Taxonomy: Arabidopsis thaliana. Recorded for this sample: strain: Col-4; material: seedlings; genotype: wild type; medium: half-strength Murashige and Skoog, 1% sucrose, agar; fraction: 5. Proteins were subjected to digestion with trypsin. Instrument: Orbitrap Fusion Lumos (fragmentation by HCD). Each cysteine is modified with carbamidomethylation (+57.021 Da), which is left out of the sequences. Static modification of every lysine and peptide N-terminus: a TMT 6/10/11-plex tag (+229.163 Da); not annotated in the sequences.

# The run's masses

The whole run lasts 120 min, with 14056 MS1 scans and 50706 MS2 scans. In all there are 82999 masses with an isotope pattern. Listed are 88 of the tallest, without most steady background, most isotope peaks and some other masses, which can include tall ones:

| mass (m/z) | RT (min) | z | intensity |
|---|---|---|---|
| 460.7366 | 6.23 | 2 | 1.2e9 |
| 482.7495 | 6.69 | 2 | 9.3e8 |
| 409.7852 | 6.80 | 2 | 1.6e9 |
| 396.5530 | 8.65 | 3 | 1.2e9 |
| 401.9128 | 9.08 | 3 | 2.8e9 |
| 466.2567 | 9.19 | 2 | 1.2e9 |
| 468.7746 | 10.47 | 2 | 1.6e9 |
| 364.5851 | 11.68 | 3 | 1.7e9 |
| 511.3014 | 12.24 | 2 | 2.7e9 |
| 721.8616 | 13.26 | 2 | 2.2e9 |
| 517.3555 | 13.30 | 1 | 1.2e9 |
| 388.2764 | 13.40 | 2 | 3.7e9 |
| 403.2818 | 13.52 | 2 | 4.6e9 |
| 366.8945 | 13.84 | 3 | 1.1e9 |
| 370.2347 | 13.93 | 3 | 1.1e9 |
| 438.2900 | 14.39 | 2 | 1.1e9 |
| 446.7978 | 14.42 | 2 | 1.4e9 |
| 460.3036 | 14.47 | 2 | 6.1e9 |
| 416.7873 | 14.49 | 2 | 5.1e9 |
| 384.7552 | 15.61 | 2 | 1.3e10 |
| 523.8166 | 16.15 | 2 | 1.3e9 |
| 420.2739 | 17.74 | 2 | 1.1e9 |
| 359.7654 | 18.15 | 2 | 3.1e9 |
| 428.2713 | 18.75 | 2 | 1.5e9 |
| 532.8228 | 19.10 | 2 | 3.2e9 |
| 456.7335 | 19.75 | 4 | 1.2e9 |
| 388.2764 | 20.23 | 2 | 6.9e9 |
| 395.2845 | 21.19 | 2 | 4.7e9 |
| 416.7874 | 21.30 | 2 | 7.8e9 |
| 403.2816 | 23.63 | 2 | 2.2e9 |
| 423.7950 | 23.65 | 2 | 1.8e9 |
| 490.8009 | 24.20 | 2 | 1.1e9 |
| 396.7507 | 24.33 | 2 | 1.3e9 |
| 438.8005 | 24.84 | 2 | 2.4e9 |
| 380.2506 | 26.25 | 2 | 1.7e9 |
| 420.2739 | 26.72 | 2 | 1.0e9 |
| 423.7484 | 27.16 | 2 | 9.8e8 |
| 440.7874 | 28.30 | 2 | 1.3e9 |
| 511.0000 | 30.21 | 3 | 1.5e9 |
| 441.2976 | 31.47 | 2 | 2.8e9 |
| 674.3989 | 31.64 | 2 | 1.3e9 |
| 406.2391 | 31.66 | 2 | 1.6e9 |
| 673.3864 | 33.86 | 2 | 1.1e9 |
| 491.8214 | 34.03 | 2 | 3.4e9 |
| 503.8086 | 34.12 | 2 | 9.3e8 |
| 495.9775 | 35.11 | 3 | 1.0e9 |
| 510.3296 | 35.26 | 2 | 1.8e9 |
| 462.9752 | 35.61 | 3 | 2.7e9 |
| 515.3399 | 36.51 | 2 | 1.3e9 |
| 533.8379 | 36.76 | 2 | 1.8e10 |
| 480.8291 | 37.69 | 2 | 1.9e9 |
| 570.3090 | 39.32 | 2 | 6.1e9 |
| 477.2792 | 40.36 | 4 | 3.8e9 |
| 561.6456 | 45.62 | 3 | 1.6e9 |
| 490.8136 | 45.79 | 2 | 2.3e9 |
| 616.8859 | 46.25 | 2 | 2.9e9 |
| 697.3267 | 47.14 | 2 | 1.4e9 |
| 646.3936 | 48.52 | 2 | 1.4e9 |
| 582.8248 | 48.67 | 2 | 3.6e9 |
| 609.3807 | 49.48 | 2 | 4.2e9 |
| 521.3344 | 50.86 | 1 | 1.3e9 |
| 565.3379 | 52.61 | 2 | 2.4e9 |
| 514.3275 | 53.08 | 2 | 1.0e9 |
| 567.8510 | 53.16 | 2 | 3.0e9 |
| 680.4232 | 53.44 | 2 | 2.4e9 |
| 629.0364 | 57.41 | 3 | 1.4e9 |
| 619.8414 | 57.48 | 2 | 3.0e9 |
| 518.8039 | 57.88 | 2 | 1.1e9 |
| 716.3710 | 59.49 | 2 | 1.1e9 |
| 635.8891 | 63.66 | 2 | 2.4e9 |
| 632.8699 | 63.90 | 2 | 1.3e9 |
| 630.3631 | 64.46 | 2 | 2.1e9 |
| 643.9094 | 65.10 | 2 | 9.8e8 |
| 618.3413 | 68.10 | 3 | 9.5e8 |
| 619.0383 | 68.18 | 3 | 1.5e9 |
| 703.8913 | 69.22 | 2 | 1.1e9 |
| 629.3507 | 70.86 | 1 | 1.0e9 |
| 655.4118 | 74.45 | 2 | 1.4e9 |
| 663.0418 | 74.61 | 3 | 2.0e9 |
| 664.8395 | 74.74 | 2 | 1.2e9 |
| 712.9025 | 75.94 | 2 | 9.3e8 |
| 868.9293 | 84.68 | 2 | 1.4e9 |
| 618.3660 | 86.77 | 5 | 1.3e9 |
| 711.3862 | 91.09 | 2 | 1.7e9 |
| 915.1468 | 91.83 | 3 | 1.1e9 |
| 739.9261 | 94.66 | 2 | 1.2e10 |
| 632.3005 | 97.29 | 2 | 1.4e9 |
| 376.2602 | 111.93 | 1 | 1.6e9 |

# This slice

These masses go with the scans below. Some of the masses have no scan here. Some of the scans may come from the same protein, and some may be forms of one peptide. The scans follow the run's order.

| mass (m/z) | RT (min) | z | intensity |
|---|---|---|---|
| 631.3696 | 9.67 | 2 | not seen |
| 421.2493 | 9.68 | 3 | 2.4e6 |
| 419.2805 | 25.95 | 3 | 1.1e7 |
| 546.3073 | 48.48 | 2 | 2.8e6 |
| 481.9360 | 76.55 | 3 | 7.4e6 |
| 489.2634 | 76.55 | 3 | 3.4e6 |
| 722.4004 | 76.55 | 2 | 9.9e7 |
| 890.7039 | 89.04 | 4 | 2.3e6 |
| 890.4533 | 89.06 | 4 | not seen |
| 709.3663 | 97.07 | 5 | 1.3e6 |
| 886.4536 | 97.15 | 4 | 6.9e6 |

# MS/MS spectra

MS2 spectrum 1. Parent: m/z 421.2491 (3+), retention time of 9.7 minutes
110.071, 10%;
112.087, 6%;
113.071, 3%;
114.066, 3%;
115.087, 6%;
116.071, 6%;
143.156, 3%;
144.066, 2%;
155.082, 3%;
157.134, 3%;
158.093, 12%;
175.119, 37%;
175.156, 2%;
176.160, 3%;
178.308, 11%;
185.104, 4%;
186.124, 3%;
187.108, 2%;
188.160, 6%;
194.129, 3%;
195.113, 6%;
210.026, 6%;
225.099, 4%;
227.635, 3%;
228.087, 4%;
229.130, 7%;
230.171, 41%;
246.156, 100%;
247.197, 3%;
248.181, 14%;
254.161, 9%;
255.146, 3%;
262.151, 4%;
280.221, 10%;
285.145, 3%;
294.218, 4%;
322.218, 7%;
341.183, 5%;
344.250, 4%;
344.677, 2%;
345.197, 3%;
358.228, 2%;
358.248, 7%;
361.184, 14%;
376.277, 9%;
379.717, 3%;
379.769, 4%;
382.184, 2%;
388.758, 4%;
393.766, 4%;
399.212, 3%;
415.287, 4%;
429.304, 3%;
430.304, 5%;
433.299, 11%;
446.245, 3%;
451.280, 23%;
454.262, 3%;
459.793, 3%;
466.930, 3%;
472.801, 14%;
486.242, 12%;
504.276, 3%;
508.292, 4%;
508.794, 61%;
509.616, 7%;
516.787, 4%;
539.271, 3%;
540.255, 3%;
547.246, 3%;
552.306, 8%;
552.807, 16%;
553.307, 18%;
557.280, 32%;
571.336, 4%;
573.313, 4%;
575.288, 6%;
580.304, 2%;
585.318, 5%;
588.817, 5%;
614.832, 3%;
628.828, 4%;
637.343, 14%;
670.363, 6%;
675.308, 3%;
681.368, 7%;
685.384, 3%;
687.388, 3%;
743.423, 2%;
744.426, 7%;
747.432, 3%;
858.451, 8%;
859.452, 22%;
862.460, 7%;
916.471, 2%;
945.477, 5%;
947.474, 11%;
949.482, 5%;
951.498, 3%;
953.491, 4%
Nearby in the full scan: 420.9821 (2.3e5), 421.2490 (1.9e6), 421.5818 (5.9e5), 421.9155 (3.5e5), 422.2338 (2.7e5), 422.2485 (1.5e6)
Putative IDs: {"KQADDAR": 0.99}
Source protein: Protein ACTIVITY OF BC1 COMPLEX KINASE 7, chloroplastic (ABC1K7, B9DGY1)
Annotation:
112.09 immonium R-NH3
158.09 y1-NH3
175.12 y1
229.13 y2-NH3
230.17 intact tag
246.16 y2
294.22 b1(2+)
358.25 b2(2+)
361.18 y3
393.77 b3(2+)
451.28 b4(2+)
508.79 b5(2+)
547.25 y5
675.31 y6

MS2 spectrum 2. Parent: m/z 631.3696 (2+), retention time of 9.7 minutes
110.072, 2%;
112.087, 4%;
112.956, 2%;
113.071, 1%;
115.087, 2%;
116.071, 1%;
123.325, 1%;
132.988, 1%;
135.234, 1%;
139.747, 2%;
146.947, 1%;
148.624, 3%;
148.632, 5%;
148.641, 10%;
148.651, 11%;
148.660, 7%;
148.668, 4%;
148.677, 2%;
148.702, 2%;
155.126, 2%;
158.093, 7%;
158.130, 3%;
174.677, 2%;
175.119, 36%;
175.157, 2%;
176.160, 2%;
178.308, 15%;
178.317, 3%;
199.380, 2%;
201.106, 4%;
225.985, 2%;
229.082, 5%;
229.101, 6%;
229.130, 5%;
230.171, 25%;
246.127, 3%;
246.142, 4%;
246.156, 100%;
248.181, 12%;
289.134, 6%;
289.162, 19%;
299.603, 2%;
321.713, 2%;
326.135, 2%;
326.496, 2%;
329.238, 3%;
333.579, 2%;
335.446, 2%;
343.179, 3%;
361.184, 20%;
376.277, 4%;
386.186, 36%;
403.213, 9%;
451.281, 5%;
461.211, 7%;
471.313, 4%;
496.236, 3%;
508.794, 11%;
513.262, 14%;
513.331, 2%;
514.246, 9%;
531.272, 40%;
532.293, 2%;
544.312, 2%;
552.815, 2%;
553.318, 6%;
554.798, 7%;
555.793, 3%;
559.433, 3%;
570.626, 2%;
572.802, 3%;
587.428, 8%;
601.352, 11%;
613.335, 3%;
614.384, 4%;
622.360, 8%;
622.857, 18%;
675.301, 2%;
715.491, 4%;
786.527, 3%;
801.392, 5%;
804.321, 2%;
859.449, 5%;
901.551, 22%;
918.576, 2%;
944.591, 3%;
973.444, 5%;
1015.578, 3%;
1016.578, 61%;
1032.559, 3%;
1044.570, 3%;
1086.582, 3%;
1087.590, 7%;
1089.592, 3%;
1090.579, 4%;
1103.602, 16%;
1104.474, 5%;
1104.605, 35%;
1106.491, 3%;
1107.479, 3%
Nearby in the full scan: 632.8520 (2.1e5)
The same neutral mass as scan 1, at another charge and at about the same time. Recurring here: scan 1's b4(2+), b5(2+), y1, y2, y3 and y6.
Putative IDs: {"KQADDAR": 0.98}
Source protein: Protein ACTIVITY OF BC1 COMPLEX KINASE 7, chloroplastic (ABC1K7, B9DGY1)
Annotation:
112.09 immonium R-NH3
158.09 y1-NH3
175.12 y1
229.13 y2-NH3
230.17 intact tag
246.16 y2
361.18 y3
451.28 b4(2+)
508.79 b5(2+)
544.31 b6(2+)
559.43 a1
587.43 b1
622.36 parent-H2O(2+)
622.86 parent-NH3(2+)
675.30 y6
715.49 b2
786.53 b3
901.55 b4
1016.58 b5

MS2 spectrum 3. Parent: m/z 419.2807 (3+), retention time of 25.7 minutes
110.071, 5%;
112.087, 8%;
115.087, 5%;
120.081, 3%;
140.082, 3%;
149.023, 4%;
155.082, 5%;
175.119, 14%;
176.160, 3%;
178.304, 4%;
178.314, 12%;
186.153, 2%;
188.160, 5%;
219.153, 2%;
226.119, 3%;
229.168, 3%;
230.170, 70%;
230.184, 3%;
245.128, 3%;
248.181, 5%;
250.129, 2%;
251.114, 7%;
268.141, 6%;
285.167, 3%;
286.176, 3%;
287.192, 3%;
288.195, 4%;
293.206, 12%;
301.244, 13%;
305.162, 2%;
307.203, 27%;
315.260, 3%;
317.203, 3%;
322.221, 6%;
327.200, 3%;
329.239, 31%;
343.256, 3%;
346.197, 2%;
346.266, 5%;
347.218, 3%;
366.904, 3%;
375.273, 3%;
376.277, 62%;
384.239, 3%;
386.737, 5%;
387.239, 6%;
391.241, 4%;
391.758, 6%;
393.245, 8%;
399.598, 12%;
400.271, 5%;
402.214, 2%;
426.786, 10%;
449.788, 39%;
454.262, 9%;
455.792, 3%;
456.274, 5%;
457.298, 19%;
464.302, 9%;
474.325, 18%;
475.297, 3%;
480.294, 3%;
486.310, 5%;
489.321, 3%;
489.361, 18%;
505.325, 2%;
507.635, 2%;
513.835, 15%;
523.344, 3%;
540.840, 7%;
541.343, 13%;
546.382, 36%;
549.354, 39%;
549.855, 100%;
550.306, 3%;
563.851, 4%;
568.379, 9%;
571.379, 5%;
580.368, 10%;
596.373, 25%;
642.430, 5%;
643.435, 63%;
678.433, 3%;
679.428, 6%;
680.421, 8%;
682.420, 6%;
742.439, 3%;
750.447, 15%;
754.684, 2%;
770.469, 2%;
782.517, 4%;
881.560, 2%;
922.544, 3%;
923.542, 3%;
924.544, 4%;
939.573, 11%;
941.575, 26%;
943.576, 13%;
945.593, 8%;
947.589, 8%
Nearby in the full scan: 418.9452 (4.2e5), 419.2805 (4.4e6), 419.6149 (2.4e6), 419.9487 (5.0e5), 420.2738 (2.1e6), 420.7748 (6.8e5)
Putative IDs: {"VQRPGLK": 0.99}
Source protein: Protein ACTIVITY OF BC1 COMPLEX KINASE 7, chloroplastic (ABC1K7, B9DGY1) (or a close relative)
Annotation:
112.09 immonium R-NH3
230.17 intact tag
301.24 a1
307.20 b3(2+)
322.22 y4(2+)
329.24 b1
347.22 b4-NH3(2+)
376.28 y1
384.24 b5(2+)
391.76 y5-NH3(2+)
400.27 y5(2+)
455.79 y6-NH3(2+)
457.30 b2
464.30 y6(2+)
489.36 y2
546.38 y3
596.37 b3-NH3
643.44 y4
750.45 b5-NH3
782.52 y5-NH3

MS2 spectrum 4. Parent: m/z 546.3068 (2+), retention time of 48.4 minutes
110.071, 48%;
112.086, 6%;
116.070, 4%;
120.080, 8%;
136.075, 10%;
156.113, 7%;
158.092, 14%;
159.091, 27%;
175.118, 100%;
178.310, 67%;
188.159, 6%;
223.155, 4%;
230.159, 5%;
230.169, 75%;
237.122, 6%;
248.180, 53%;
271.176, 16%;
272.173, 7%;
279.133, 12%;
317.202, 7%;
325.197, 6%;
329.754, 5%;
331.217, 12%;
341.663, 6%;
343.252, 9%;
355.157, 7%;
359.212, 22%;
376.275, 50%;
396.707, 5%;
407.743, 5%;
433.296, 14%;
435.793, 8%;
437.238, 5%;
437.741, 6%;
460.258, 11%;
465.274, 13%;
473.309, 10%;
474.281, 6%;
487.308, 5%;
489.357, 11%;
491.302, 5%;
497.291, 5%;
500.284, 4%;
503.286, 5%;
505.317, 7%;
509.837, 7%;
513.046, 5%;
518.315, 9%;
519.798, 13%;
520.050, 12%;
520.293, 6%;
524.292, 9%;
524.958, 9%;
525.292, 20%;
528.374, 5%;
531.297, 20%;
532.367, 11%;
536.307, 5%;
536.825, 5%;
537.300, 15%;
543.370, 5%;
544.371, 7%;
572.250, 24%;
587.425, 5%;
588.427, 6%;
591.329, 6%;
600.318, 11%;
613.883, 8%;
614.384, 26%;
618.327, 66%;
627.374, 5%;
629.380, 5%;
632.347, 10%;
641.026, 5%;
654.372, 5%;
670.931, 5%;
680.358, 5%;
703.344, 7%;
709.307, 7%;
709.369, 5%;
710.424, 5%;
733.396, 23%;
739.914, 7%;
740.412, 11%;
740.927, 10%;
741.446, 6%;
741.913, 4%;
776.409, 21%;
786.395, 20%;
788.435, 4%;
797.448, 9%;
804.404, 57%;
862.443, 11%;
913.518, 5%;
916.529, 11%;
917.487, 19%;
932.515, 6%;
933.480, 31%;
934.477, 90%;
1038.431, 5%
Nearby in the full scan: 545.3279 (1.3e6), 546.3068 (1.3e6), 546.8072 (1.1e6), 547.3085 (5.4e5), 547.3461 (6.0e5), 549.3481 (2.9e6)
Putative IDs: {"ETASWLR": 0.98}
Source protein: Protein ACTIVITY OF BC1 COMPLEX KINASE 7, chloroplastic (ABC1K7, B9DGY1)
Annotation:
112.09 immonium R-NH3
158.09 y1-NH3
159.09 immonium W
175.12 y1
230.17 intact tag
271.18 y2-NH3
331.22 a1
359.21 b1
460.26 b2
474.28 y3
531.30 b3
537.30 parent-H2O(2+)
600.32 b4-H2O
618.33 b4
632.35 y5
733.40 y6
776.41 a5
786.40 b5-H2O
804.40 b5
917.49 b6

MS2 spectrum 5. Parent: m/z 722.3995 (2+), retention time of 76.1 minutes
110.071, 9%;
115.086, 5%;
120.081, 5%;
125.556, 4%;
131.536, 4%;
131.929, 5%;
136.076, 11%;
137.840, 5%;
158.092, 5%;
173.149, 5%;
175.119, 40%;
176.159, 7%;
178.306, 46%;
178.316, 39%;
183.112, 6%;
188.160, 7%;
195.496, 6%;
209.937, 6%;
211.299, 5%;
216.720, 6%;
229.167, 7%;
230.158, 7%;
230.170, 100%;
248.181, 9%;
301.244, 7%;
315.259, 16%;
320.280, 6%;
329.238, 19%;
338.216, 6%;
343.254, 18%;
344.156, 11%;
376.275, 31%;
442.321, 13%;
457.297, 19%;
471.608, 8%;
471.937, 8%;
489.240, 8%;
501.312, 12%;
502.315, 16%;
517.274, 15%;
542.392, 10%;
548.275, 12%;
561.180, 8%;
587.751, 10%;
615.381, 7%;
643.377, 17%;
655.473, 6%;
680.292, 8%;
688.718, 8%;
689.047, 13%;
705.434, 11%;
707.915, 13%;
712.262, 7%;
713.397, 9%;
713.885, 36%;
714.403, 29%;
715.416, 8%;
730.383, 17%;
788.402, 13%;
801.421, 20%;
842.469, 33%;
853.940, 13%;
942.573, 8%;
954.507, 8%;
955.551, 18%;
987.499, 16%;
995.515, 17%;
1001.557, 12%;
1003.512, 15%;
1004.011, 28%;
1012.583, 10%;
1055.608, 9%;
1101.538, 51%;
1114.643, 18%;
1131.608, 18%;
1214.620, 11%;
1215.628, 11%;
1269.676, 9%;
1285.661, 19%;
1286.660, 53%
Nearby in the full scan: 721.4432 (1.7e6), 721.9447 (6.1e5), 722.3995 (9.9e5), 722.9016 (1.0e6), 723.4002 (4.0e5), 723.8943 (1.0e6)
Putative IDs: {"LNWAQLGAGER": 0.99}
Source protein: Polyadenylate-binding protein RBP45C (RBP45C, Q93W34)
Annotation:
158.09 y1-NH3
175.12 y1
230.17 intact tag
315.26 a1
343.25 b1
344.16 y3-NH3
457.30 b2
489.24 y5
615.38 a3
643.38 b3
713.40 parent-H2O(2+)
713.89 parent-NH3(2+)
714.40 b4
730.38 y7
801.42 y8
842.47 b5
955.55 b6
987.50 y9
1012.58 b7
1101.54 y10
1269.68 b10

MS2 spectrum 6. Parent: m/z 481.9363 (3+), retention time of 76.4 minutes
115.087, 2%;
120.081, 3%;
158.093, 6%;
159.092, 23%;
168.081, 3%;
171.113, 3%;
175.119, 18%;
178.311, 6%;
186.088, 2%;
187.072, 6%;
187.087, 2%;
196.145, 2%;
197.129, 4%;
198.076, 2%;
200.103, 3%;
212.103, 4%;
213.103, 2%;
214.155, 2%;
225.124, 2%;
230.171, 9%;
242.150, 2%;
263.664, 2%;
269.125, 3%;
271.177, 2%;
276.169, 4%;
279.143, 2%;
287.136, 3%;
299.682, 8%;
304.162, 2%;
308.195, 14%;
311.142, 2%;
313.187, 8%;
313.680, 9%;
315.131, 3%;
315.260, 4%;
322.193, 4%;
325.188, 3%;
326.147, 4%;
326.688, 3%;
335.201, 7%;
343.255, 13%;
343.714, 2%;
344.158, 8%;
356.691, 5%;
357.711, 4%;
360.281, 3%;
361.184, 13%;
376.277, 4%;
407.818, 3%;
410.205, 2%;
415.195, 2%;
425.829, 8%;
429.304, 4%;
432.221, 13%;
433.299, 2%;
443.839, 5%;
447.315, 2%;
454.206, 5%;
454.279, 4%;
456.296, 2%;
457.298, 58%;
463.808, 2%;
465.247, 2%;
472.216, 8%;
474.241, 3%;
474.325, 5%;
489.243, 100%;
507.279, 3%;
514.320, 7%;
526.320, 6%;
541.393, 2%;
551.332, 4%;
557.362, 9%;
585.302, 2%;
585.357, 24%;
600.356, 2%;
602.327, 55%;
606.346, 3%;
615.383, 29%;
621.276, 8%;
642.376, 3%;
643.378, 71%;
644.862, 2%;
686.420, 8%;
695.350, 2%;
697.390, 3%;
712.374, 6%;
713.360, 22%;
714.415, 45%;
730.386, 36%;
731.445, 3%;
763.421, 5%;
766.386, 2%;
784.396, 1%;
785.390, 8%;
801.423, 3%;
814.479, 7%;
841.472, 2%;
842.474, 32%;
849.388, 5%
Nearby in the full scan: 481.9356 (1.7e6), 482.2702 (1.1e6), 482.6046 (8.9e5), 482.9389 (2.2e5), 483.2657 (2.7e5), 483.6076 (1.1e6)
The same neutral mass as scan 5, in a different charge state and at about the same time. Recurring here: scan 5's b2, b3, b4, b5, y1, y5, y7 and y8.
Putative IDs: {"LNWAQLGAGER": 0.99}
Source protein: Polyadenylate-binding protein RBP45C (RBP45C, Q93W34)
Annotation:
158.09 y1-NH3
159.09 immonium W
171.11 int LG
175.12 y1
186.09 int GAG
187.07 int GE
200.10 int AQ
214.16 int QL-CO
230.17 intact tag
242.15 int QL
287.14 y2-NH3
304.16 y2
313.19 int AQL
315.13 int GAGE
315.26 a1
343.26 b1
344.16 y3-NH3
356.69 y7-H2O(2+)
361.18 y3
415.20 y4-NH3
429.30 a2
432.22 y4
457.30 b2
472.22 y5-NH3
489.24 y5
585.30 y6-NH3
602.33 y6
615.38 a3
643.38 b3
686.42 a4
697.39 b4-NH3
712.37 y7-H2O
713.36 y7-NH3
714.42 b4
730.39 y7
784.40 y8-NH3
801.42 y8
814.48 a5
842.47 b5

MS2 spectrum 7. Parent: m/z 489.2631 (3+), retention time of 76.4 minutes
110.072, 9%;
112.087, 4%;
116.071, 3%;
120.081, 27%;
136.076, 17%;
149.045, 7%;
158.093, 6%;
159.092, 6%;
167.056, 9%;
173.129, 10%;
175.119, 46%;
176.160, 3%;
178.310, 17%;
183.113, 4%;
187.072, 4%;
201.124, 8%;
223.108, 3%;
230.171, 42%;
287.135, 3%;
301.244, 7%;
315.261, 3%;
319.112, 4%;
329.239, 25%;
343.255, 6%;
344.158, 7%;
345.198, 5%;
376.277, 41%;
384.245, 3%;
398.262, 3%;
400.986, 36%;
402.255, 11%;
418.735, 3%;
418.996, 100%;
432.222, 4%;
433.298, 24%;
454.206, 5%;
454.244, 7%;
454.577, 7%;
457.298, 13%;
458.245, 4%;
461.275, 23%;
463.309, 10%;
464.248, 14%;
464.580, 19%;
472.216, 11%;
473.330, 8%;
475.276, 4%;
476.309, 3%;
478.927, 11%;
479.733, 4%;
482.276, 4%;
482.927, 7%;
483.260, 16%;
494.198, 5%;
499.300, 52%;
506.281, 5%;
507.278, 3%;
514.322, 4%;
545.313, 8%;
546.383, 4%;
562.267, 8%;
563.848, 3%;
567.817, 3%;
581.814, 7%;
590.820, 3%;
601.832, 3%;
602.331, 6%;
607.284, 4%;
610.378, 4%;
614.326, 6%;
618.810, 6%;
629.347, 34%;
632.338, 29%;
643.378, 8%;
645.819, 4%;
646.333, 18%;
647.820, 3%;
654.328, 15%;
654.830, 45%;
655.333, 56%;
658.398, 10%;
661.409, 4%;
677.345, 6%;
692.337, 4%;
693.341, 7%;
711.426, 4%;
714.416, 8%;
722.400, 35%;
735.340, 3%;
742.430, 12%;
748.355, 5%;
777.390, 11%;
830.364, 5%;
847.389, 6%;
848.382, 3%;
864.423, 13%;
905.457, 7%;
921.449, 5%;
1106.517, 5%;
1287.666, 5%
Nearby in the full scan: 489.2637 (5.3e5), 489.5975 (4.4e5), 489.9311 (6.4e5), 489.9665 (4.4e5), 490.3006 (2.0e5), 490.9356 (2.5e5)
Putative IDs: {"LNWAQLGAGER with a sodium ion in place of a proton (+21.982 Da); the site is not settled": 0.40, "anything else": 0.60}
Source protein: Polyadenylate-binding protein RBP45C (RBP45C, Q93W34), if the peptide is right
Annotation:
112.09 immonium R-NH3
158.09 y1-NH3
159.09 immonium W
175.12 y1
230.17 intact tag
315.26 a1
343.26 b1
454.21 y4
457.30 b2
483.26 parent-H2O(3+)
494.20 y5-NH3
562.27 y10(2+)
607.28 y6-NH3
643.38 b3
714.42 b4
735.34 y7-NH3

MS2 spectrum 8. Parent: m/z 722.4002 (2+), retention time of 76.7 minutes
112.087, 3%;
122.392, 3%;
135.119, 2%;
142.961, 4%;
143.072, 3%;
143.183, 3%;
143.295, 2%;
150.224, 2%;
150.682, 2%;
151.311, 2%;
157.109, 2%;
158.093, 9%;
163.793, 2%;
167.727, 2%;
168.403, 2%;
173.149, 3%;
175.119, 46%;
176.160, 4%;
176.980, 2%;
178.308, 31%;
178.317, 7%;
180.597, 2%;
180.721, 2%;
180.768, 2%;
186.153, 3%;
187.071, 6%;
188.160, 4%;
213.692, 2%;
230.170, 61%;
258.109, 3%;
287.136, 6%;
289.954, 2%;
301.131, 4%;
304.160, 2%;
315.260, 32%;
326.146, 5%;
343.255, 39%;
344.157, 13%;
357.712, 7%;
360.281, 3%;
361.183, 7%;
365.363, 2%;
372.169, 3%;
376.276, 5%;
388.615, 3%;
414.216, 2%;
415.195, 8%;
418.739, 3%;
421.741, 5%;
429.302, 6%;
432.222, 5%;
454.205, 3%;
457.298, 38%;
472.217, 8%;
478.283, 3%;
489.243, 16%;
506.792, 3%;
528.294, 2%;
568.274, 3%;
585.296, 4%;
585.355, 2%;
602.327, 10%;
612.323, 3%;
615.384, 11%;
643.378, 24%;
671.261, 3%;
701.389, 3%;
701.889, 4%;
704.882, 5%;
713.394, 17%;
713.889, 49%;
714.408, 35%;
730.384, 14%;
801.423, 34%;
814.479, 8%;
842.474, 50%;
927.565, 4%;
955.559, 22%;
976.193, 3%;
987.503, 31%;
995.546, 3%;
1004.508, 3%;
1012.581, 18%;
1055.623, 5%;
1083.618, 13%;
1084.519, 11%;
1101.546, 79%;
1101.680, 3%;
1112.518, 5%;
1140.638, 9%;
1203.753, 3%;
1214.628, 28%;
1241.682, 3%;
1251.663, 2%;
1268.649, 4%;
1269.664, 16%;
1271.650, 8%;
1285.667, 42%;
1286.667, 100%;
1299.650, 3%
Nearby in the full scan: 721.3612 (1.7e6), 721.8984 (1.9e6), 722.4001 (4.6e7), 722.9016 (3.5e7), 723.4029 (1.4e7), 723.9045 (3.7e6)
The same neutral mass as scan 6, in a different charge state and at about the same time. Recurring here: scan 6's y1, y2, y3, y4, y5, y6, y7 and y8.
Putative IDs: {"LNWAQLGAGER": 0.99}
Source protein: Polyadenylate-binding protein RBP45C (RBP45C, Q93W34)
Annotation:
112.09 immonium R-NH3
157.11 y1-H2O
158.09 y1-NH3
175.12 y1
187.07 int GE
230.17 intact tag
258.11 int AGE
287.14 y2-NH3
301.13 int NW
304.16 y2
315.26 a1
343.26 b1
344.16 y3-NH3
361.18 y3
372.17 int NWA
415.20 y4-NH3
429.30 a2
432.22 y4
457.30 b2
472.22 y5-NH3
489.24 y5
585.30 y6-NH3
602.33 y6
615.38 a3
643.38 b3
713.39 parent-H2O(2+)
713.89 parent-NH3(2+)
714.41 b4
730.38 y7
801.42 y8
814.48 a5
842.47 b5
927.57 a6
955.56 b6
987.50 y9
995.55 b7-NH3
1012.58 b7
1055.62 a8
1083.62 b8
1084.52 y10-NH3
1101.55 y10
1140.64 b9
1251.66 b10-H2O

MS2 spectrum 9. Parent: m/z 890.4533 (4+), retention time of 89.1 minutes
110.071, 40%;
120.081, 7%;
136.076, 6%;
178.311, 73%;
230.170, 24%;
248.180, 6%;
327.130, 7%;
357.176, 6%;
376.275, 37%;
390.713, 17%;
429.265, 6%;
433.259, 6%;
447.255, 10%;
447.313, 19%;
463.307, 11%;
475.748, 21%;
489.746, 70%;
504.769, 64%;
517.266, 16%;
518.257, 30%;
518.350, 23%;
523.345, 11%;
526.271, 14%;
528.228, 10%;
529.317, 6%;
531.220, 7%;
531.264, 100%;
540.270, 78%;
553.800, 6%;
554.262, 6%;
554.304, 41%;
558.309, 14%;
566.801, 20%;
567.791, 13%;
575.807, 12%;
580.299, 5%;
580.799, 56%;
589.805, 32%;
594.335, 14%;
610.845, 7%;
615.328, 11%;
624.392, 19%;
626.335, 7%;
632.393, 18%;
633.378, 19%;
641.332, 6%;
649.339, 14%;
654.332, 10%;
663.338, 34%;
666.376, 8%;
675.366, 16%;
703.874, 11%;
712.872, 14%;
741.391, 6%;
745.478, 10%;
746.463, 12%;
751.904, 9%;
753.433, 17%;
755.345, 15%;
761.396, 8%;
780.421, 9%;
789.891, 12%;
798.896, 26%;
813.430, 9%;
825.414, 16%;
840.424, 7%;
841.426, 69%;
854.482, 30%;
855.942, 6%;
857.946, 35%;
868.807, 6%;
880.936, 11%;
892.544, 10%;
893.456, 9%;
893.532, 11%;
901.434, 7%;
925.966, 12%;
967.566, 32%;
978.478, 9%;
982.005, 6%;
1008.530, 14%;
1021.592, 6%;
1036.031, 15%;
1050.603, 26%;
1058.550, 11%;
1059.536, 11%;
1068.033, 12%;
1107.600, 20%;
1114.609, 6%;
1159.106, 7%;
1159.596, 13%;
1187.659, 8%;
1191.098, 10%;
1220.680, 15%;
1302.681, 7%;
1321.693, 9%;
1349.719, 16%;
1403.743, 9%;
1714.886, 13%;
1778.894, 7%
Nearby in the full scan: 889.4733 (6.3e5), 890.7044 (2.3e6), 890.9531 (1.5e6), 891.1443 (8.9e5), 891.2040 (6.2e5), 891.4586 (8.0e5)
Putative IDs: {"QAEGPEHTVFVGDLAPDVTDHM(ox)LTETFK": 0.99}
Source protein: Polyadenylate-binding protein RBP45C (RBP45C, Q93W34)
Annotation:
110.07 immonium H
120.08 immonium F
230.17 intact tag
357.18 int GDLA
376.28 y1
429.27 b2
489.75 b7(2+)
523.35 y2
528.23 int PDVTD
531.26 b8-H2O(2+)
540.27 b8(2+)
558.31 b3
580.80 b9-H2O(2+)
589.81 b9(2+)
594.34 y8-CH4SO(2+)
615.33 b4
624.39 y3
626.34 y8(2+)
654.33 b10-H2O(2+)
663.34 b10(2+)
703.87 b11-H2O(2+)
712.87 b11(2+)
753.43 y4
789.89 b13-H2O(2+)
798.90 b13(2+)
813.43 a6
841.43 b6
854.48 y5
880.94 y13-H2O(2+)
967.57 y6
978.48 b7
982.01 y15(2+)
1036.03 y17-CH4SO(2+)
1050.60 y7-CH4SO
1068.03 y17(2+)
1114.61 y7
1159.11 y19-CH4SO(2+)
1187.66 y8-CH4SO
1191.10 y19(2+)
1302.68 y9-CH4SO
1403.74 y10-CH4SO
1714.89 y13-CH4SO
1778.89 y13

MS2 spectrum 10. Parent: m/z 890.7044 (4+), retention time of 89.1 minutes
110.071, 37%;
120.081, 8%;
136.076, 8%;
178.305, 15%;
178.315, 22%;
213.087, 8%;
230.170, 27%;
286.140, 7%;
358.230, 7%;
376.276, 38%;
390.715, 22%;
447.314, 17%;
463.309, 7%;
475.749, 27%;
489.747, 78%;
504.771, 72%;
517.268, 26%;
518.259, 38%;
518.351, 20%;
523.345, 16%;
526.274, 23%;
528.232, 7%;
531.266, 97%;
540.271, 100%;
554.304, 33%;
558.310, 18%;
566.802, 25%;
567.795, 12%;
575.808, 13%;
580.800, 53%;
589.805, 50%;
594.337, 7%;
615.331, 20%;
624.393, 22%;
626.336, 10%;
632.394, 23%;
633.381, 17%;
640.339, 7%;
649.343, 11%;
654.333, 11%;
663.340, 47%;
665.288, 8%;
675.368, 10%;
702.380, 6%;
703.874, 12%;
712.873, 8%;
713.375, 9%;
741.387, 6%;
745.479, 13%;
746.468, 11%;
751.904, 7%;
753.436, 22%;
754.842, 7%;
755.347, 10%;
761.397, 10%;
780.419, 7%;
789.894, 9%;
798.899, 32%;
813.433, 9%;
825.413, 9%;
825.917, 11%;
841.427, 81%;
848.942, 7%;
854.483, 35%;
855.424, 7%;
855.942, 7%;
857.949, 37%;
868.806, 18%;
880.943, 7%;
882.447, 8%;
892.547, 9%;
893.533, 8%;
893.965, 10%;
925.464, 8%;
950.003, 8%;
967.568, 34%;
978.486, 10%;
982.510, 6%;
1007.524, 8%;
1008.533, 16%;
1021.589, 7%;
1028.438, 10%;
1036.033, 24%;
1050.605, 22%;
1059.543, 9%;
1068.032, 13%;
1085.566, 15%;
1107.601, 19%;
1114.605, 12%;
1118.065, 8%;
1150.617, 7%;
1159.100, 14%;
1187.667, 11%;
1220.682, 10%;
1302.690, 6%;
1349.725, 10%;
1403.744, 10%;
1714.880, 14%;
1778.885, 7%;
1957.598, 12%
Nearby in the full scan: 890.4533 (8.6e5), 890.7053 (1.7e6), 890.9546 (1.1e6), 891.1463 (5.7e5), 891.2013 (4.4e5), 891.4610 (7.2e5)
Putative IDs: {"QAEGPEHTVFVGDLAPDVTDHM(ox)LTETFK selected as M+1": 0.98}
Source protein: Polyadenylate-binding protein RBP45C (RBP45C, Q93W34)
Annotation:
110.07 immonium H
120.08 immonium F
213.09 int PD
230.17 intact tag
286.14 int GDL
358.23 b1
376.28 y1
489.75 b7(2+)
523.35 y2
528.23 int PDVTD
531.27 b8-H2O(2+)
540.27 b8(2+)
558.31 b3
580.80 b9-H2O(2+)
589.81 b9(2+)
594.34 y8-CH4SO(2+)
615.33 b4
624.39 y3
626.34 y8(2+)
654.33 b10-H2O(2+)
663.34 b10(2+)
665.29 int PDVTDH
703.87 b11-H2O(2+)
712.87 b11(2+)
713.38 b11(2+) M+1
741.39 b12(2+)
753.44 y4
789.89 b13-H2O(2+)
798.90 b13(2+)
813.43 a6
841.43 b6
854.48 y5
880.94 y13-H2O(2+)
882.45 b15-NH3(2+)
925.46 y14(2+)
967.57 y6
978.49 b7
1036.03 y17-CH4SO(2+)
1050.61 y7-CH4SO
1068.03 y17(2+)
1114.61 y7
1187.67 y8-CH4SO
1302.69 y9-CH4SO
1403.74 y10-CH4SO
1714.88 y13-CH4SO
1778.89 y13

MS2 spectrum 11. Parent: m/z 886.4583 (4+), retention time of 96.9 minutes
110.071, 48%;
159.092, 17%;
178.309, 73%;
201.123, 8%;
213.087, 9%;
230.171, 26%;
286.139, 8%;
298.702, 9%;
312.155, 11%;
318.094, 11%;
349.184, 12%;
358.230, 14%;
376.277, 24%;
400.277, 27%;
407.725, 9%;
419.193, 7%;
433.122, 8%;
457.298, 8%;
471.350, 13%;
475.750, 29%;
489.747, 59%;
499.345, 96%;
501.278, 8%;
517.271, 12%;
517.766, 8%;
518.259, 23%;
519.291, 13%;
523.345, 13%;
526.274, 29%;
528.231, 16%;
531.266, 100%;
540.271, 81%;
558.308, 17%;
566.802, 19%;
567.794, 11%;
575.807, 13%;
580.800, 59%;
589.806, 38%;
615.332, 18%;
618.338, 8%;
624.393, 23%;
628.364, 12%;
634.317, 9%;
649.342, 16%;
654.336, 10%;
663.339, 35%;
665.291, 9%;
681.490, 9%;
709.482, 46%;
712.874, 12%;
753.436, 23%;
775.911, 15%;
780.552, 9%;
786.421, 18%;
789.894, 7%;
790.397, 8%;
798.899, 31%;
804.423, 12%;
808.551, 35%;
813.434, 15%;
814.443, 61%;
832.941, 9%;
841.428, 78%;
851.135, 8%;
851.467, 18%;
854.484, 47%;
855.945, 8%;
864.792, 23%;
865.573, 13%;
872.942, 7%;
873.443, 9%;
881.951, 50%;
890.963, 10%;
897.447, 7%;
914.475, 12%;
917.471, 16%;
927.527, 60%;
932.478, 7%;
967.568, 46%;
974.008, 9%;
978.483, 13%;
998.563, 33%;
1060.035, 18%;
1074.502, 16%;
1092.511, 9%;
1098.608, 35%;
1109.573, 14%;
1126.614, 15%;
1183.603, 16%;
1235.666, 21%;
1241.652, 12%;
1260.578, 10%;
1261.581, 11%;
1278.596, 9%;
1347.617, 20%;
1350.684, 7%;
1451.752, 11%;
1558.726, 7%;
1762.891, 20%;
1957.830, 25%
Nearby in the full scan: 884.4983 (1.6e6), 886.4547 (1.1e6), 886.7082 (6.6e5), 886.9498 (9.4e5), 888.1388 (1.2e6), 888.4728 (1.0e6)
Relative to scan 9, the neutral mass is about 15.98 Da lighter. Shared peaks include scan 9's b11(2+), b13(2+), y1, y2, y3, y4, y5 and y6. Moved by the same mass, divided by the ion's charge: scan 9's y7 to 1098.61, y8(2+) to 618.34, y13 to 1762.89, y15(2+) to 974.01, y17(2+) to 1060.04.
Putative IDs: {"QAEGPEHTVFVGDLAPDVTDHMLTETFK": 0.99}
Source protein: Polyadenylate-binding protein RBP45C (RBP45C, Q93W34)
Annotation:
110.07 immonium H
201.12 int TV
213.09 int PD
230.17 intact tag
286.14 int GDL
312.16 int PDV
358.23 b1
376.28 y1
419.19 int FVGD
489.75 b7(2+)
523.35 y2
528.23 int PDVTD
531.27 b8-H2O(2+)
540.27 b8(2+)
558.31 b3
580.80 b9-H2O(2+)
589.81 b9(2+)
615.33 b4
618.34 y8(2+)
624.39 y3
654.34 b10-H2O(2+)
663.34 b10(2+)
665.29 int PDVTDH
712.87 b11(2+)
753.44 y4
775.91 y11(2+)
789.89 b13-H2O(2+)
790.40 b13-H2O(2+) M+1
798.90 b13(2+)
813.43 a6
841.43 b6
854.48 y5
872.94 y13-H2O(2+)
873.44 y13-NH3(2+)
881.95 y13(2+)
890.96 b15(2+)
917.47 y14(2+)
967.57 y6
974.01 y15(2+)
978.48 b7
1060.04 y17(2+)
1098.61 y7
1109.57 y18(2+)
1235.67 y8
1350.68 y9
1451.75 y10
1762.89 y13

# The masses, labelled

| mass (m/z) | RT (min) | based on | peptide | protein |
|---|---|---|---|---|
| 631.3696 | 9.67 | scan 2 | KQADDAR | ABC1K7 |
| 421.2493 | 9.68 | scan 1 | KQADDAR | ABC1K7 |
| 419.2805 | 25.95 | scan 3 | VQRPGLK | ABC1K7 (or a close relative) |
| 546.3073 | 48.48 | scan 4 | ETASWLR | ABC1K7 |
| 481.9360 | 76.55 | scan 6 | LNWAQLGAGER | RBP45C |
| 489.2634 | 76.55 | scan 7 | LNWAQLGAGER with a sodium ion in place of a proton (+21.982 Da) (unlocalised) (only a guess) | RBP45C, if the peptide is right |
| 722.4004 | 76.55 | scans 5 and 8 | LNWAQLGAGER | RBP45C |
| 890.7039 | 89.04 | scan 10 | QAEGPEHTVFVGDLAPDVTDHM(ox)LTETFK selected as M+1 | RBP45C |
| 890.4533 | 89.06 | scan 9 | QAEGPEHTVFVGDLAPDVTDHM(ox)LTETFK | RBP45C |
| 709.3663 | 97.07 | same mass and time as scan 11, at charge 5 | QAEGPEHTVFVGDLAPDVTDHMLTETFK | RBP45C |
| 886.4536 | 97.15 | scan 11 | QAEGPEHTVFVGDLAPDVTDHMLTETFK | RBP45C |

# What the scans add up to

- Scans 1, 2, 3 and 4: 3 peptides of Protein ACTIVITY OF BC1 COMPLEX KINASE 7, chloroplastic (ABC1K7, B9DGY1). These scans cover residues 188-194, 288-294 and 585-591 of its 695 residues. 1 of the peptides could also come from a close relative.
- Scans 5, 6, 8, 9, 10 and 11: 2 peptides of Polyadenylate-binding protein RBP45C (RBP45C, Q93W34). These scans cover residues 155-165 and 167-194 of its 415 residues. Scan 7 may belong here too.